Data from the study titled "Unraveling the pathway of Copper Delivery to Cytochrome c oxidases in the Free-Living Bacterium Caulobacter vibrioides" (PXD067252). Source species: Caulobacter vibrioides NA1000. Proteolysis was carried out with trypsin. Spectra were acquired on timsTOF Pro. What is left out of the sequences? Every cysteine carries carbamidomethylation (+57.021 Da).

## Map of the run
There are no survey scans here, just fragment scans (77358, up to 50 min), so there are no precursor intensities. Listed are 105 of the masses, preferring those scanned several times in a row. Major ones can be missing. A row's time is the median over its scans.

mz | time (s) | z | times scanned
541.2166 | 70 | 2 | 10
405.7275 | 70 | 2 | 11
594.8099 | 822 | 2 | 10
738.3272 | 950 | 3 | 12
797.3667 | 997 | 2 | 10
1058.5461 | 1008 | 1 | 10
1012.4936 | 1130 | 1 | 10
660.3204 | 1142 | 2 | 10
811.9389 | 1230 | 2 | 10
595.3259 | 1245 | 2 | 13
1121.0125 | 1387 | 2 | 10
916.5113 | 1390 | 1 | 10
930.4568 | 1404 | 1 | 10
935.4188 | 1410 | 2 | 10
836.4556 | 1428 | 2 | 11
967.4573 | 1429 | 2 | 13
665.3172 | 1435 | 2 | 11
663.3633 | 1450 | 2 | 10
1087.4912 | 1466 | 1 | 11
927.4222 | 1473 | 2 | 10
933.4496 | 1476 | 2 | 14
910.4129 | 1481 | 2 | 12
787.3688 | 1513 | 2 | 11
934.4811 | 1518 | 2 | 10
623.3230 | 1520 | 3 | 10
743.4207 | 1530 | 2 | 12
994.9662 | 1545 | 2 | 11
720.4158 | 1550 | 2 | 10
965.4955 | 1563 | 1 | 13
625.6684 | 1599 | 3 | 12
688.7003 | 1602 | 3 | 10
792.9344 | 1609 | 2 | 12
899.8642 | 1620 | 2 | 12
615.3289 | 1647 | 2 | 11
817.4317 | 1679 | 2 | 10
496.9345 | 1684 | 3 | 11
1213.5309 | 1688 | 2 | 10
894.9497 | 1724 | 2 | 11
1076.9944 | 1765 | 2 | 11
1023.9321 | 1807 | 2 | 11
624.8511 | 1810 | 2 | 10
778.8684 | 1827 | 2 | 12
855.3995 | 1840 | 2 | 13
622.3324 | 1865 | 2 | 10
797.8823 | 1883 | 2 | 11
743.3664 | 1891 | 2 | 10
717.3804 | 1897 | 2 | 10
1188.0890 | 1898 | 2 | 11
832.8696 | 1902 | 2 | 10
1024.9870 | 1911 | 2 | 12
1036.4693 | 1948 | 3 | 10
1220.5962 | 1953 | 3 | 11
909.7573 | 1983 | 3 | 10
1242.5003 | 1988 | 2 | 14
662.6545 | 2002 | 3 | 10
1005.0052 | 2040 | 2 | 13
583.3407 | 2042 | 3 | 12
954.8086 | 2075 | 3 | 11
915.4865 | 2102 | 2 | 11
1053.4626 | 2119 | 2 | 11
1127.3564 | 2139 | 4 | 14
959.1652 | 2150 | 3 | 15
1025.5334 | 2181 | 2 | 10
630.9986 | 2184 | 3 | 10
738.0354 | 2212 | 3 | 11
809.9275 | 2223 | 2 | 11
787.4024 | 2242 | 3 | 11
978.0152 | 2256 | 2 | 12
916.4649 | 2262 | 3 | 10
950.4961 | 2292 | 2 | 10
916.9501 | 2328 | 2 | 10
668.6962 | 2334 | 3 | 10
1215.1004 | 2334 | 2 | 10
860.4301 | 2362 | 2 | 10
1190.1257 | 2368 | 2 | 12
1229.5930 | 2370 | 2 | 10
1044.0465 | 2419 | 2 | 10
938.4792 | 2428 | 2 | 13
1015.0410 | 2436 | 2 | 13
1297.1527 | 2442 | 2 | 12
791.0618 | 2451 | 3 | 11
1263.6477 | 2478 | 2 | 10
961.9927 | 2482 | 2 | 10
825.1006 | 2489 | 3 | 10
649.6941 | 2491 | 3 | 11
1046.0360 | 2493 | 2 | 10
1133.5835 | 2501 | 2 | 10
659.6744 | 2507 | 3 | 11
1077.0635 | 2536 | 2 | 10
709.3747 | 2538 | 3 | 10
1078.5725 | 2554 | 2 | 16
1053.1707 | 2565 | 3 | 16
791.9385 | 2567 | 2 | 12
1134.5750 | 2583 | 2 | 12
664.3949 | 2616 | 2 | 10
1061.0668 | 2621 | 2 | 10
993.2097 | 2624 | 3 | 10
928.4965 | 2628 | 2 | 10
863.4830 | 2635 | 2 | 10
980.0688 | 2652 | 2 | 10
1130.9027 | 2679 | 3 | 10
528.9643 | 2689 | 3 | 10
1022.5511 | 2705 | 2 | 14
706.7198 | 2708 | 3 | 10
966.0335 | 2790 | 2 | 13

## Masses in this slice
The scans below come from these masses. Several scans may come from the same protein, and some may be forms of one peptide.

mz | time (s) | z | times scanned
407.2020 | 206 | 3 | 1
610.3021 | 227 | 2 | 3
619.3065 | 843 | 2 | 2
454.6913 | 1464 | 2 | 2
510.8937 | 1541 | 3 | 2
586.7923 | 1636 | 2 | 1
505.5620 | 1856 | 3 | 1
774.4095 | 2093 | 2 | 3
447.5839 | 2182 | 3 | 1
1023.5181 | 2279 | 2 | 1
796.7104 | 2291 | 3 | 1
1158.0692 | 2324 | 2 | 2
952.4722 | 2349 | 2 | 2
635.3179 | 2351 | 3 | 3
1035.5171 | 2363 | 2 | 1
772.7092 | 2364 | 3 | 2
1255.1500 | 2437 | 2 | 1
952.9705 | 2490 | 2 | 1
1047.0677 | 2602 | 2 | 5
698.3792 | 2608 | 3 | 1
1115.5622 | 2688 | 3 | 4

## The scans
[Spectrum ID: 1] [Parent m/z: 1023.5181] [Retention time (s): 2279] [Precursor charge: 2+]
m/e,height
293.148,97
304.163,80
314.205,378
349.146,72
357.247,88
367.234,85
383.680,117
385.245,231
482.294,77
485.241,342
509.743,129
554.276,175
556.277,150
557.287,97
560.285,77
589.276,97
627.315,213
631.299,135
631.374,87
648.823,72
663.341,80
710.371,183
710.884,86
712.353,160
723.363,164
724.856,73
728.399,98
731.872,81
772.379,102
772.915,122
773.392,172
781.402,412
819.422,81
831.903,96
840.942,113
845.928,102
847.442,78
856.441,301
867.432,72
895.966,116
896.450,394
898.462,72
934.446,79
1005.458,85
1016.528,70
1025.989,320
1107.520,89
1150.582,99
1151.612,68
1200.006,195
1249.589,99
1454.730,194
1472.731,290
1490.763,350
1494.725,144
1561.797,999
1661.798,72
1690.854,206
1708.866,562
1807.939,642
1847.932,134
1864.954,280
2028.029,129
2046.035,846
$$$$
What it could be:
#1 TVLAPTSAHGTNPATAAFVGY (99%)
Explained peaks: internal FVG at 304.163 | b3 at 314.205 | a4 at 357.247 | b4-H2O at 367.234 | b4 at 385.245 | b5 at 482.294 | y4 at 485.241 | y5 at 556.277 | y6 at 627.315 | b15^2+ at 710.371 | b17^2+ at 781.402 | b18-H2O^2+ at 845.928 | b19-NH3^2+ at 895.966 | y9 at 896.450 | b12 at 1150.582 | b16 at 1490.763 | b17 at 1561.797 | y17 at 1661.798 | b18-H2O at 1690.854 | b18 at 1708.866 | b19 at 1807.939 | b20-NH3 at 1847.932 | b20 at 1864.954 | precursor at 2046.035

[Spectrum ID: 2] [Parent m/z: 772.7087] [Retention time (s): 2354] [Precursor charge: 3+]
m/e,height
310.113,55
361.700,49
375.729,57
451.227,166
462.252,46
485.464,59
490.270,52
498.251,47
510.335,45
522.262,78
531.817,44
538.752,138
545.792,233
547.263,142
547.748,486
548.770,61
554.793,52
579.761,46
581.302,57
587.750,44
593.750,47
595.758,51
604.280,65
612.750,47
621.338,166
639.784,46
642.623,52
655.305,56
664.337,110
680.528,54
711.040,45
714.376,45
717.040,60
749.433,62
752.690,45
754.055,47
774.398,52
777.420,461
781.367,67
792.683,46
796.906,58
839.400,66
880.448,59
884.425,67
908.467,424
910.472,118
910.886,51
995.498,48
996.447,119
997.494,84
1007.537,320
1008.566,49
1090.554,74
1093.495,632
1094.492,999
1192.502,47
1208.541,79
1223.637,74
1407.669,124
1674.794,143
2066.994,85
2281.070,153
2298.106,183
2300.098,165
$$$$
What it could be:
#1 LGDHVAAIMVTNPN[Deamidated]TCGLFER (40%)
#2 LGDHVAAIMVTN[Deamidated]PNTCGLFER (30%)
#3 LGDHVAAIMVTNPNTCGLFER selected as M+1 (20%)
Explained peaks, taking the likeliest candidate: internal GDH at 310.113 | y3 at 451.227 | b5 at 522.262 | y9-H2O^2+ at 538.752 | b11-H2O^2+ at 545.792 | y9^2+ at 547.748 | b11^2+ at 554.793 | y10-H2O^2+ at 595.758 | y5 at 621.338 | y11^2+ at 655.305 | b7 at 664.337 | a8 at 749.433 | b8 at 777.420 | y6 at 781.367 | b16-H2O^2+ at 839.400 | b9 at 908.467 | b10 at 1007.537 | b11-H2O at 1090.554 | y20-NH3^2+ at 1093.495 | y9 at 1094.492 | y10 at 1208.541

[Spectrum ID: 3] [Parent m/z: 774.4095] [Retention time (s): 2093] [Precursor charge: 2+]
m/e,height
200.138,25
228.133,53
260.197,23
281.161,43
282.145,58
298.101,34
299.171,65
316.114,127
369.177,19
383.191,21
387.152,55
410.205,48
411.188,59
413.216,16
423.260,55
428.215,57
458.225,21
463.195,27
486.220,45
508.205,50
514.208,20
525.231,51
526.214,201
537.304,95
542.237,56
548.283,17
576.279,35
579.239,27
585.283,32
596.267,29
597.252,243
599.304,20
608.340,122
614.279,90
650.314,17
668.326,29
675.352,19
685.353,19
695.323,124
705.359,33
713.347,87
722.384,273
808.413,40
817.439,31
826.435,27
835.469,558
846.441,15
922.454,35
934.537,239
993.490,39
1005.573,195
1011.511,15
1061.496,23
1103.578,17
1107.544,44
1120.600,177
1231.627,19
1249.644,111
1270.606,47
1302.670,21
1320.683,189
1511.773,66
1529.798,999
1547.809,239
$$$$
What it could be:
#1 QVAEDAVLNANYIK (99%)
Explained peaks: a2 at 200.138 | b2 at 228.133 | y2 at 260.197 | b3-H2O at 281.161 | b3-NH3 at 282.145 | internal AED-H2O at 298.101 | b3 at 299.171 | internal AED at 316.114 | internal AEDA at 387.152 | b4-H2O at 410.205 | b4-NH3 at 411.188 | internal LNAN at 413.216 | y3 at 423.260 | b4 at 428.215 | internal NANY at 463.195 | b5-H2O at 525.231 | b5-NH3 at 526.214 | y4 at 537.304 | b6-H2O at 596.267 | b6-NH3 at 597.252 | y5 at 608.340 | b6 at 614.279 | a7 at 685.353 | y6-NH3 at 705.359 | b7 at 713.347 | y6 at 722.384 | b8-H2O at 808.413 | b8 at 826.435 | y7 at 835.469 | y8 at 934.537 | y9 at 1005.573 | b10 at 1011.511 | y10-NH3 at 1103.578 | b11-H2O at 1107.544 | y10 at 1120.600 | y11-H2O at 1231.627 | y11 at 1249.644 | b12-H2O at 1270.606 | y12-H2O at 1302.670 | y12 at 1320.683 | precursor at 1547.809

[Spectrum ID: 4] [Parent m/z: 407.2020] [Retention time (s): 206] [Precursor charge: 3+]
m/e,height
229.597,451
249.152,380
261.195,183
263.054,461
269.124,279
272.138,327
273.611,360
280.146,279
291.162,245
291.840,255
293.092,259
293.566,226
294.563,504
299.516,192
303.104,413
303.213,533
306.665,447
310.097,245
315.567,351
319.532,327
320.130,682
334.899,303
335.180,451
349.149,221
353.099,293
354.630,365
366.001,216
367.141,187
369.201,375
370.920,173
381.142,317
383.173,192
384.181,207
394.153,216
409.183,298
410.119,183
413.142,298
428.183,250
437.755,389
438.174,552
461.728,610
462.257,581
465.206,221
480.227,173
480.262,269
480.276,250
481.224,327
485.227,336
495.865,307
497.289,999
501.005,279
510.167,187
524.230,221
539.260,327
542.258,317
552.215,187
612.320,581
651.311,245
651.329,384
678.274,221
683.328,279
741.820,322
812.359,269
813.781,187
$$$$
What it could be:
#1 AAHEAAGN[Deamidated]GHRK (99%)
Explained peaks: y4^2+ at 249.152 | b3 at 280.146 | y2 at 303.213 | y5^2+ at 306.665 | y6^2+ at 335.180 | b4 at 409.183 | y9-H2O^2+ at 461.728 | b5 at 480.227 | y4-NH3 at 480.262 | y4 at 497.289 | y10^2+ at 539.260 | y5 at 612.320

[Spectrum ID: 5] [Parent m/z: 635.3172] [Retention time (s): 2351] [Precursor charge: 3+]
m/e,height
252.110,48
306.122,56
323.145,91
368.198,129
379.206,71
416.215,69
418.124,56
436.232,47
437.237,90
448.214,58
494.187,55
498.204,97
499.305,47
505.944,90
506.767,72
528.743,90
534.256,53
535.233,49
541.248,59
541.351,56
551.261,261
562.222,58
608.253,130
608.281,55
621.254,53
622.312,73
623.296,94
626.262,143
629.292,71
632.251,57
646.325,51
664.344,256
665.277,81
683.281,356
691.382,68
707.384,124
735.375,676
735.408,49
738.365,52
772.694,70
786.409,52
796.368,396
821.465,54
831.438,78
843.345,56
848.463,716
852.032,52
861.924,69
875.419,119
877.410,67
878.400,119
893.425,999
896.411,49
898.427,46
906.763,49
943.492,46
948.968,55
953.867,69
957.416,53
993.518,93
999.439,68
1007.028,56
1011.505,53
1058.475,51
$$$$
What it could be:
#1 NHAIDLALYPLGSCTMK (99%)
Explained peaks: b2 at 252.110 | b3-NH3 at 306.122 | b3 at 323.145 | b7^2+ at 368.198 | y3 at 379.206 | b8-NH3^2+ at 416.215 | b4 at 436.232 | y9^2+ at 528.743 | b5 at 551.261 | y5-H2O at 608.253 | y5 at 626.262 | b6-H2O at 646.325 | b6 at 664.344 | y6-H2O at 665.277 | y6 at 683.281 | a7 at 707.384 | b7 at 735.375 | y7 at 796.368 | b8-NH3 at 831.438 | b8 at 848.463 | y8-H2O at 875.419 | y8 at 893.425 | b9-H2O at 993.518

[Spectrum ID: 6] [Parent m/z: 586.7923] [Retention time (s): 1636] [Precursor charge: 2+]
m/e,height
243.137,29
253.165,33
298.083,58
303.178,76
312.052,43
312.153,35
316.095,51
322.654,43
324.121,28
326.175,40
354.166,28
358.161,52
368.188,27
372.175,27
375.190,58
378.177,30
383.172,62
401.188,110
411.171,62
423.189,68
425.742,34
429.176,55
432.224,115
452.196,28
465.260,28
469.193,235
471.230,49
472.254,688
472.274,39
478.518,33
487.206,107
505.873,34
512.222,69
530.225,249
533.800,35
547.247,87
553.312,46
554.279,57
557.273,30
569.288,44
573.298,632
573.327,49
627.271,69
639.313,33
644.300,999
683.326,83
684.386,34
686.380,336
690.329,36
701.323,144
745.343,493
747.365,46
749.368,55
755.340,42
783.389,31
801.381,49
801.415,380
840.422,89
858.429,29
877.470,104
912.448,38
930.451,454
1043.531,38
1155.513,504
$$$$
What it could be:
#1 ELEDLTPAER (99%)
Explained peaks: b2 at 243.137 | b3-H2O at 354.166 | internal LED at 358.161 | b3 at 372.175 | b4-H2O at 469.193 | y4 at 472.254 | b4 at 487.206 | y5 at 573.298 | b6-H2O at 683.326 | y6 at 686.380 | b6 at 701.323 | y7-H2O at 783.389 | y7 at 801.415 | y8-H2O at 912.448 | y8 at 930.451 | y9 at 1043.531

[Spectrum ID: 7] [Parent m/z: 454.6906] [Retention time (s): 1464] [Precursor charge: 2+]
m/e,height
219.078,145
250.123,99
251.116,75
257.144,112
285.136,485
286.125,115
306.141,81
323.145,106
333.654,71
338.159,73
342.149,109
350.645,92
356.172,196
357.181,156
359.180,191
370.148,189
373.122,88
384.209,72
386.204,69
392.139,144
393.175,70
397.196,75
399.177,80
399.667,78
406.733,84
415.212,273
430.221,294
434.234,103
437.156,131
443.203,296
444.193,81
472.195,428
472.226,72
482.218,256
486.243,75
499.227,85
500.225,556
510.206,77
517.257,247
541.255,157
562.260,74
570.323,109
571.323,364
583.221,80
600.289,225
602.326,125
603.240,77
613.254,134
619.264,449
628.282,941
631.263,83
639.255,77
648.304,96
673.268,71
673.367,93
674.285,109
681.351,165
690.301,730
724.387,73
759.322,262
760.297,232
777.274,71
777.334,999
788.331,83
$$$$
What it could be:
#1 MSAFHGQM (99%)
Explained peaks: b2 at 219.078 | internal SAF at 306.141 | internal HGQ at 323.145 | internal AFH at 356.172 | internal SAFH at 443.203 | y4 at 472.195 | b6-H2O at 613.254 | y5 at 619.264 | b6 at 631.263 | y6-NH3 at 673.268 | y6 at 690.301 | b7 at 759.322 | y7 at 777.334

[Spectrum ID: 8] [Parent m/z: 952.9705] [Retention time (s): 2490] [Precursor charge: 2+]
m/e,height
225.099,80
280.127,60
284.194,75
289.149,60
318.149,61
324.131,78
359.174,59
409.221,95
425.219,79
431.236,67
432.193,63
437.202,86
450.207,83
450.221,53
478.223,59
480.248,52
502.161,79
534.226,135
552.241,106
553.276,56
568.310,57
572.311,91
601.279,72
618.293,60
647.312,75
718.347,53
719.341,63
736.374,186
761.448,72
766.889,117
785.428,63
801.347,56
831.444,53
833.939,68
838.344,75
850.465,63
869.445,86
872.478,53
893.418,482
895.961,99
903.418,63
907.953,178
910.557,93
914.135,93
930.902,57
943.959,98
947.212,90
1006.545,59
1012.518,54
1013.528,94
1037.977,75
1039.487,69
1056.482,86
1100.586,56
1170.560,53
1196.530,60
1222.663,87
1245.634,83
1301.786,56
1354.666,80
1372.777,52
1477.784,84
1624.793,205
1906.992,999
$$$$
What it could be:
#1 N[Deamidated]HAIDLALYPLGSCTMK (70%)
Explained peaks: a2 at 225.099 | b3 at 324.131 | b8^2+ at 425.219 | b5-H2O at 534.226 | b5 at 552.241 | b6-H2O at 647.312 | b7-H2O at 718.347 | b7-NH3 at 719.341 | b7 at 736.374 | b8-H2O at 831.444 | y8 at 893.418 | precursor-H2O^2+ at 943.959 | b9 at 1012.518 | y9 at 1056.482 | b11 at 1222.663

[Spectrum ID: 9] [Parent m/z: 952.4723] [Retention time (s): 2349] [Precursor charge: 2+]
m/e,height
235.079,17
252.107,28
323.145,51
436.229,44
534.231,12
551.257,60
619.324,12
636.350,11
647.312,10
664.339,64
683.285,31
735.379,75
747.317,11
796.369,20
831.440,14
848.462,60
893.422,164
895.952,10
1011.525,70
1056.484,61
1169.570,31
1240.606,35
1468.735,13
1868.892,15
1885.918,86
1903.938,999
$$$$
Same neutral mass as scan 5, in a different charge state and at about the same time. The peaks in common include scan 5's b4, b5, b6, b7, b8, y6, y7 and y8.
What it could be:
#1 NHAIDLALYPLGSCTMK (99%)
Explained peaks: b2-NH3 at 235.079 | b2 at 252.107 | b3 at 323.145 | b4 at 436.229 | b5-NH3 at 534.231 | b5 at 551.257 | a6 at 636.350 | b6-NH3 at 647.312 | b6 at 664.339 | y6 at 683.285 | b7 at 735.379 | y7 at 796.369 | b8-NH3 at 831.440 | b8 at 848.462 | y8 at 893.422 | b9 at 1011.525 | y9 at 1056.484 | y10 at 1169.570 | y11 at 1240.606 | precursor at 1903.938

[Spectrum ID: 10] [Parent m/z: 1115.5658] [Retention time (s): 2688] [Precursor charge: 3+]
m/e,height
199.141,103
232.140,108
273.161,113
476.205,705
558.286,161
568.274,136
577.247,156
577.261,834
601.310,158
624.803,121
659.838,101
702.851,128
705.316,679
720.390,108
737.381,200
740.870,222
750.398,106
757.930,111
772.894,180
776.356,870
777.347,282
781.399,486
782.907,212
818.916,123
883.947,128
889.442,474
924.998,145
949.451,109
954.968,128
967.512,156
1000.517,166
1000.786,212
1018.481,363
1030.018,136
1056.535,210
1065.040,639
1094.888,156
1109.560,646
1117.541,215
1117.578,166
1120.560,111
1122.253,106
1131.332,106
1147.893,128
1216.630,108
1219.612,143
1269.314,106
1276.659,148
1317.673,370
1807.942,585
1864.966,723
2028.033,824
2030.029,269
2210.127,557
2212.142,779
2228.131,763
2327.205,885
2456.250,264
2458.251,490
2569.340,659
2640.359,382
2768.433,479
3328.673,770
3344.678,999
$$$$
Against scan 1, this peptide measures about 1298.65 Da heavier. The peaks in common include that scan's b17^2+, b19 and b20.
What it could be:
#1 TVLAPTSAHGTNPATAAFVGYTVVEIAQTEDGR (90%)
Explained peaks: y2 at 232.140 | y4 at 476.205 | y5 at 577.261 | b14^2+ at 659.838 | y6 at 705.316 | b16-NH3^2+ at 737.381 | y13^2+ at 740.870 | b17-NH3^2+ at 772.894 | y7 at 776.356 | b17^2+ at 781.399 | y15^2+ at 818.916 | y16-NH3^2+ at 883.947 | y8 at 889.442 | y18-NH3^2+ at 954.968 | y9 at 1018.481 | b22-NH3^2+ at 1056.535 | b22^2+ at 1065.040 | precursor-H2O^3+ at 1109.560 | y10 at 1117.541 | y11 at 1216.630 | b25-H2O^2+ at 1219.612 | b26-NH3^2+ at 1276.659 | y12 at 1317.673 | b19 at 1807.942 | b20 at 1864.966 | b21 at 2028.033 | b23-H2O at 2210.127 | b23 at 2228.131 | b24 at 2327.205 | b25 at 2456.250 | b26 at 2569.340 | b27 at 2640.359 | b28 at 2768.433 | precursor at 3344.678

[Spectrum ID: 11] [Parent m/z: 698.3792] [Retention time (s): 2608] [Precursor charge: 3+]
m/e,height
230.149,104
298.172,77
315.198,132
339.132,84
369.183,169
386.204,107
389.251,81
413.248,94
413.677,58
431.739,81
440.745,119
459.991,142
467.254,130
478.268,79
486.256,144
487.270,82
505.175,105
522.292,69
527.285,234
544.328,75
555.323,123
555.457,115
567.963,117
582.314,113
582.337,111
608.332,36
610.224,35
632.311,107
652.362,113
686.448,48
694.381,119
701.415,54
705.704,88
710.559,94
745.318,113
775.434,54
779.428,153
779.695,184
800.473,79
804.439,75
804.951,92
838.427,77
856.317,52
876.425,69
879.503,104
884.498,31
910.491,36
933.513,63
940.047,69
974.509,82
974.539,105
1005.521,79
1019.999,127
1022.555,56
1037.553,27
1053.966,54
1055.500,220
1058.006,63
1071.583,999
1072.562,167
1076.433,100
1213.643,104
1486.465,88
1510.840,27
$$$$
What it could be:
#1 TGVDLPPVTAAPSSDLNGLLR (90%)
Explained peaks: a3 at 230.149 | b5 at 486.256 | y10-H2O^2+ at 527.285 | y5-NH3 at 555.323 | b8 at 779.428 | y7 at 800.473 | y16^2+ at 804.439 | b10-H2O at 933.513 | y9 at 974.539 | b11 at 1022.555 | y10 at 1071.583 | y12 at 1213.643 | y15 at 1510.840

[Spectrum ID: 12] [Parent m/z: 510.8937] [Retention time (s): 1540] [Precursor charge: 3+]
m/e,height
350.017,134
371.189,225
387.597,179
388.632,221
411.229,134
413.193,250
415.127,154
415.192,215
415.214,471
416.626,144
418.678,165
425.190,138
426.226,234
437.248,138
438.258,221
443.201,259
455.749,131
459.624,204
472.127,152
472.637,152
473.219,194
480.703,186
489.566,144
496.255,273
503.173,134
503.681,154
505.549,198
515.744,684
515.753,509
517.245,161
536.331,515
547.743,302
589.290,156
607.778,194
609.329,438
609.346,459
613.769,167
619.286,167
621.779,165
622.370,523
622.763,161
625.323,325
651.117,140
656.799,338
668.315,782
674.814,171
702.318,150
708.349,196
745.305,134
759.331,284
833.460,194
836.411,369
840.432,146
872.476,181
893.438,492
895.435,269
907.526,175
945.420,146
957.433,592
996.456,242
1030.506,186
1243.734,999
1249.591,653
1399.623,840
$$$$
What it could be:
#1 MSAFHGQM[Oxidation]GMYVR (95%)
#2 MSAFHGQMGM[Oxidation]YVR (5%)
Explained peaks, taking the likeliest candidate: y3 at 437.248 | y9-CH4SO^2+ at 515.744 | y9^2+ at 547.743 | y5 at 625.323 | y11^2+ at 656.799 | y6-CH4SO at 708.349 | b7 at 759.331 | y7-CH4SO at 836.411 | y8 at 957.433 | y12 at 1399.623

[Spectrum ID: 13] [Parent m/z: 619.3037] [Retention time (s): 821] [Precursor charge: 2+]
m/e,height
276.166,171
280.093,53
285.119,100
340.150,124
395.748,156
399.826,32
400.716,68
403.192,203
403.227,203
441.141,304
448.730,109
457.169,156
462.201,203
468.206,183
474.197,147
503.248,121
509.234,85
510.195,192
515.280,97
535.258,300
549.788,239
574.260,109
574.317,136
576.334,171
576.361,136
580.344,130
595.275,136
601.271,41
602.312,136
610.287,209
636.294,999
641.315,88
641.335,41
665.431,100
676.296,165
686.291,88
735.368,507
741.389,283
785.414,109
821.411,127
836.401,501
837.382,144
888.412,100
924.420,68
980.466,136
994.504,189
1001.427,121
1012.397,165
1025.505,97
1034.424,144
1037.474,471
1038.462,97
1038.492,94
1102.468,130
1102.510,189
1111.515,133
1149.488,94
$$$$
What it could be:
#1 VTNSTVTSGDTR (90%)
Explained peaks: y2 at 276.166 | b5 at 503.248 | a6 at 574.317 | b6 at 602.312 | y6 at 636.294 | y7 at 735.368 | y8 at 836.401 | y10 at 1037.474

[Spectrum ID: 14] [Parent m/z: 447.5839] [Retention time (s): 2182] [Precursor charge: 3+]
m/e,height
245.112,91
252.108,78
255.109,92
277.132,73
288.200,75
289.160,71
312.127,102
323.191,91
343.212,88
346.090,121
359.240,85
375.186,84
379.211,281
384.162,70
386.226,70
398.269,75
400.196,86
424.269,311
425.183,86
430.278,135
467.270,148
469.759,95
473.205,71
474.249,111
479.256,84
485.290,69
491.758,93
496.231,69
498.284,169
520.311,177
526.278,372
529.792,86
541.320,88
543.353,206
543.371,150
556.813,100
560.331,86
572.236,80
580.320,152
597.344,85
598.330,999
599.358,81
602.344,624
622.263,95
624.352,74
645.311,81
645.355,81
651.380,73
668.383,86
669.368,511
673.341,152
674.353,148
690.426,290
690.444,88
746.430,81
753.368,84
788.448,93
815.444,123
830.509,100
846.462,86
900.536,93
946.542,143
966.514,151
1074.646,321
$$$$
What it could be:
#1 HELDRFIAALR (99%)
Explained peaks: y2 at 288.200 | y3 at 359.240 | y4 at 430.278 | b8^2+ at 491.758 | y5 at 543.353 | y10^2+ at 602.344 | y6 at 690.426 | y9 at 1074.646

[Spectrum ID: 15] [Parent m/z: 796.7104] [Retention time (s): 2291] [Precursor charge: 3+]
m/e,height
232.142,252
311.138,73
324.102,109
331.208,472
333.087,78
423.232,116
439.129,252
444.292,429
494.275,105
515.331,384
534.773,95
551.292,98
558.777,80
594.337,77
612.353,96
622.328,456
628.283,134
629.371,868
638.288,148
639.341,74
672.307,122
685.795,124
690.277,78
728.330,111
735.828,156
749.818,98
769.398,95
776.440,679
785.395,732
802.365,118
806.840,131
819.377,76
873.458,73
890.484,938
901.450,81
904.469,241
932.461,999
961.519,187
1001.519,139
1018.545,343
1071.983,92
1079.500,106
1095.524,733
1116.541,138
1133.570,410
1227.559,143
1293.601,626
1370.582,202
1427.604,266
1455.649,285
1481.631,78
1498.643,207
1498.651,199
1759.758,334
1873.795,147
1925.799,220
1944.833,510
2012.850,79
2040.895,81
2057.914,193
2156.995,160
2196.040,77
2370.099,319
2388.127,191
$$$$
What it could be:
#1 LTHAAGAYFYCDGANFNAIVGR (99%)
Explained peaks: y2 at 232.142 | internal YF at 311.138 | internal YC at 324.102 | y3 at 331.208 | internal CDG at 333.087 | b4 at 423.232 | internal YCD at 439.129 | y4 at 444.292 | b5 at 494.275 | y5 at 515.331 | b6 at 551.292 | y11-NH3^2+ at 558.777 | a7 at 594.337 | y6-NH3 at 612.353 | b7 at 622.328 | b11^2+ at 628.283 | y6 at 629.371 | b12^2+ at 685.795 | b14^2+ at 749.818 | y7 at 776.440 | b8 at 785.395 | y14^2+ at 802.365 | b15^2+ at 806.840 | y8-NH3 at 873.458 | y8 at 890.484 | a9 at 904.469 | b9 at 932.461 | y9 at 961.519 | y10-NH3 at 1001.519 | y10 at 1018.545 | b10 at 1095.524 | y11-NH3 at 1116.541 | y11 at 1133.570 | y12 at 1293.601 | b12 at 1370.582 | b13 at 1427.604 | b14 at 1498.643 | b16 at 1759.758 | b17 at 1873.795 | b18 at 1944.833 | b19-NH3 at 2040.895 | b19 at 2057.914 | b20 at 2156.995 | precursor at 2388.127

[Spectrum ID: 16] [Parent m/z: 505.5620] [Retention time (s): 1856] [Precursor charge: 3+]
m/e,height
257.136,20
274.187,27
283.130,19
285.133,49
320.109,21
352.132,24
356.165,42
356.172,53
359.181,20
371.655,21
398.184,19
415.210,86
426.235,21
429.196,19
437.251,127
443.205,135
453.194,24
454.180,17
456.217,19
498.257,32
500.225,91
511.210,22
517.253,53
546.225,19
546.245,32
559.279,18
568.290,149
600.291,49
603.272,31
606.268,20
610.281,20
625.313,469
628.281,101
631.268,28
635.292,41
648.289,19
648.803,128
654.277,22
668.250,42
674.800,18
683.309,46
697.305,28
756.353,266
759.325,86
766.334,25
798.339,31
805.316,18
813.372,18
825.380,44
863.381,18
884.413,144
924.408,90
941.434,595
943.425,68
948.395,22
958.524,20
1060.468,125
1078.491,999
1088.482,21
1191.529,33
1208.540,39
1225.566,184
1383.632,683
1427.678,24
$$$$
Relative to scan 12, this peptide measures about 16.00 Da lighter. Recurring here: that scan's b7, y3 and y5. Moved by the same mass, divided by the ion's charge: scan 12's y8 to 941.434, y11^2+ to 648.803, y12 to 1383.632.
What it could be:
#1 MSAFHGQMGMYVR (99%)
Explained peaks: y2 at 274.187 | internal FH at 285.133 | internal MGM at 320.109 | internal GMY at 352.132 | internal AFH at 356.172 | b7-NH3^2+ at 371.655 | y3 at 437.251 | internal SAFH at 443.205 | y4 at 568.290 | a6 at 603.272 | y5 at 625.313 | b6 at 631.268 | y11^2+ at 648.803 | y12-H2O^2+ at 683.309 | y6 at 756.353 | b7 at 759.325 | y7 at 884.413 | y8-NH3 at 924.408 | y8 at 941.434 | y9 at 1078.491 | y10-NH3 at 1208.540 | y10 at 1225.566 | y12 at 1383.632

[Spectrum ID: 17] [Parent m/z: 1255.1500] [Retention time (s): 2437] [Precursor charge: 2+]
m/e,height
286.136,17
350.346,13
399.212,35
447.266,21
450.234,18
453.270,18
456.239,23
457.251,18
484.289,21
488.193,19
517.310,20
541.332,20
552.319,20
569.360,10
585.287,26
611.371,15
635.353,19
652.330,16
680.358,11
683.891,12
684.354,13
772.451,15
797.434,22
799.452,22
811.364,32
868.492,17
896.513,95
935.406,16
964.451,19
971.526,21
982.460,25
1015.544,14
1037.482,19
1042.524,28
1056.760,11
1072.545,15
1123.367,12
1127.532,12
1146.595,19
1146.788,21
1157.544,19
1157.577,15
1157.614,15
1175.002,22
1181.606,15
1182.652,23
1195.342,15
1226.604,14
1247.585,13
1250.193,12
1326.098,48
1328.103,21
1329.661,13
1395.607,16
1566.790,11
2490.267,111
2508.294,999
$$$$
What it could be: unknown

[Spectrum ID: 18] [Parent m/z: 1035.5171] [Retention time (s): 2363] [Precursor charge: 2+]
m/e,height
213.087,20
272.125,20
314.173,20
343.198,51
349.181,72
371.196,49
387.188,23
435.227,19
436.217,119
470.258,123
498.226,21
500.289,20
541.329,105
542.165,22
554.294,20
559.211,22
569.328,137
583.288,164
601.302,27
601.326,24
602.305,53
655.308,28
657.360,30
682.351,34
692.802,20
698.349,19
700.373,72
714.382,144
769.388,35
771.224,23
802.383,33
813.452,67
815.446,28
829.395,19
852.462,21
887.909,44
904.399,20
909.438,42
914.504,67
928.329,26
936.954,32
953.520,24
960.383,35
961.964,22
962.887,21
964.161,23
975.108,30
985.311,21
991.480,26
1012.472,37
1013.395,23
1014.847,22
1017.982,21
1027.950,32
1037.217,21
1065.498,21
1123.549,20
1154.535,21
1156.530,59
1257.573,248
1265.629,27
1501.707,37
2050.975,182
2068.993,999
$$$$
What it could be:
#1 VVVDGVMLTGSDQSVFSSSR (99%)
Explained peaks: internal VDG at 272.125 | internal VVD at 314.173 | y3 at 349.181 | internal VVDG at 371.196 | y4 at 436.217 | b5 at 470.258 | b6 at 569.328 | y5 at 583.288 | y6 at 682.351 | b7 at 700.373 | y7 at 769.388 | b8 at 813.452 | y16^2+ at 829.395 | b9 at 914.504 | b10-H2O at 953.520 | y9 at 1012.472 | y11 at 1156.530 | y12 at 1257.573 | y14 at 1501.707

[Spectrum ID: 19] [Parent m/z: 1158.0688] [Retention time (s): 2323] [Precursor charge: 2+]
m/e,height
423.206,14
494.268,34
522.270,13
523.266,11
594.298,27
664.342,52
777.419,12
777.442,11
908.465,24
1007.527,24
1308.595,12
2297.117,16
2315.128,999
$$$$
What it could be:
#1 LGDHVAAIMVTNPNTCGLFER (90%)
Explained peaks: b4 at 423.206 | a5 at 494.268 | b5 at 522.270 | b7 at 664.342 | b8 at 777.419 | b9 at 908.465 | b10 at 1007.527 | y11 at 1308.595 | precursor at 2315.128

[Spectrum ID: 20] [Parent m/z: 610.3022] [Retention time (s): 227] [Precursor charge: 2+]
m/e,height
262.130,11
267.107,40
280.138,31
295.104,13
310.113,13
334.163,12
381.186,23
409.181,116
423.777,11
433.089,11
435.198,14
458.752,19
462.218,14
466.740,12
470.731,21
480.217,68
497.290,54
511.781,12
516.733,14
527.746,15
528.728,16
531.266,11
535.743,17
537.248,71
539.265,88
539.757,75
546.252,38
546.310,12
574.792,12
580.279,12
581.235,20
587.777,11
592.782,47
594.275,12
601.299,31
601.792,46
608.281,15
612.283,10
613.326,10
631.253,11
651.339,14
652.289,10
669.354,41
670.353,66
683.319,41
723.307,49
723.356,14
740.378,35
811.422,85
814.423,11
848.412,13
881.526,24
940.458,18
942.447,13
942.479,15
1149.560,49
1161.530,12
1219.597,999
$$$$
Same neutral mass as scan 4, at another charge and at about the same time. The peaks in common include scan 4's b3, b4, b5, y4 and y10^2+.
What it could be:
#1 AAHEAAGN[Deamidated]GHRK (99%)
Explained peaks: b3-H2O at 262.130 | b3 at 280.138 | internal N[Deamidated]GH at 310.113 | a4 at 381.186 | b4 at 409.181 | b5-H2O at 462.218 | y9^2+ at 470.731 | b5 at 480.217 | y4 at 497.290 | b11-NH3^2+ at 528.728 | b11^2+ at 537.248 | y10^2+ at 539.265 | y11^2+ at 574.792 | precursor-H2O^2+ at 601.299 | precursor-NH3^2+ at 601.792 | b7 at 608.281 | y6 at 669.354 | b8 at 723.307 | y7-NH3 at 723.356 | y7 at 740.378 | y8 at 811.422 | y9 at 940.458 | precursor at 1219.597

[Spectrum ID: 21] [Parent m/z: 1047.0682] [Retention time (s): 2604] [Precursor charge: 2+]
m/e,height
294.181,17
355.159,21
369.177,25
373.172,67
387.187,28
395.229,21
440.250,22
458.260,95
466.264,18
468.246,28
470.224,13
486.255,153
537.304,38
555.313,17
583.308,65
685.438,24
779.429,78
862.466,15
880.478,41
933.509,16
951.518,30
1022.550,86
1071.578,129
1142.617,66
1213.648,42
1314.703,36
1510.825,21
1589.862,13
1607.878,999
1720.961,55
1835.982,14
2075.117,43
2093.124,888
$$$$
Same neutral mass as scan 11, at another charge and at about the same time. Recurring here: scan 11's b5, b8, b11, y10, y12 and y15.
What it could be:
#1 TGVDLPPVTAAPSSDLNGLLR (90%)
Explained peaks: internal PPV at 294.181 | b4-H2O at 355.159 | b4 at 373.172 | internal PPVT at 395.229 | internal PVTAA at 440.250 | a5 at 458.260 | internal PPVTA at 466.264 | b5-H2O at 468.246 | b5 at 486.255 | internal PPVTAA at 537.304 | a6 at 555.313 | b6 at 583.308 | y6 at 685.438 | b8 at 779.429 | b9-H2O at 862.466 | b9 at 880.478 | b10-H2O at 933.509 | b10 at 951.518 | b11 at 1022.550 | y10 at 1071.578 | y11 at 1142.617 | y12 at 1213.648 | y13 at 1314.703 | y15 at 1510.825 | y16-H2O at 1589.862 | y16 at 1607.878 | y17 at 1720.961 | y18 at 1835.982 | precursor at 2093.124

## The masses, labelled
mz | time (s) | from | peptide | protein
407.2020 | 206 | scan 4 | AAHEAAGN[Deamidated]GHRK | gcvPB
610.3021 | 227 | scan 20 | AAHEAAGN[Deamidated]GHRK | gcvPB
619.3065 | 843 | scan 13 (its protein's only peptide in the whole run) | VTNSTVTSGDTR | Quinone oxidoreductase (A0A0H3C9S2) (rests on one peptide)
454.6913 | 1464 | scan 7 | MSAFHGQM | gcvPB
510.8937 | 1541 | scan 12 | MSAFHGQM[Oxidation]GMYVR (site uncertain) | gcvPB
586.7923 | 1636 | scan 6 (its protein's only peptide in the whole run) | ELEDLTPAER | HIT1 protein (A0A0H3CE99) (rests on one peptide)
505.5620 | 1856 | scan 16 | MSAFHGQMGMYVR | gcvPB
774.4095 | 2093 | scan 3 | QVAEDAVLNANYIK | gcvPB
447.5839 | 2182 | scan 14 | HELDRFIAALR | gcvPB
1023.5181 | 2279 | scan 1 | TVLAPTSAHGTNPATAAFVGY | gcvPB
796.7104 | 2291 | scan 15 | LTHAAGAYFYCDGANFNAIVGR | gcvPB
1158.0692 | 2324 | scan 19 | LGDHVAAIMVTNPNTCGLFER | gcvPB
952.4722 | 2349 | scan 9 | NHAIDLALYPLGSCTMK | gcvPB
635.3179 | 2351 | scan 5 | NHAIDLALYPLGSCTMK | gcvPB
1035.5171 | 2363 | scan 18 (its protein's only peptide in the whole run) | VVVDGVMLTGSDQSVFSSSR | hfaA (rests on one peptide)
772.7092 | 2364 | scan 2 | LGDHVAAIMVTNPN[Deamidated]TCGLFER (modification uncertain) | gcvPB
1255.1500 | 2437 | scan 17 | unassigned | -
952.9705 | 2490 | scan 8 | N[Deamidated]HAIDLALYPLGSCTMK (uncertain) | gcvPB, if the peptide is right
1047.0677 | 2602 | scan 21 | TGVDLPPVTAAPSSDLNGLLR | gcvPB
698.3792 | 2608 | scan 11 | TGVDLPPVTAAPSSDLNGLLR | gcvPB
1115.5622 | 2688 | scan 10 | TVLAPTSAHGTNPATAAFVGYTVVEIAQTEDGR | gcvPB

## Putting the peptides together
- Scans 1, 2, 3, 4, 5, 7, 9, 10, 11, 12, 14, 15, 16, 19, 20 and 21: 11 peptides of Probable glycine dehydrogenase (decarboxylating) subunit 2 (gcvPB, Q9A354). These scans cover residues 45-65, 90-106, 176-220, 230-250, 258-279, 352-364, 379-392 and 464-474 of its 524 residues. Scan 8 may belong here too.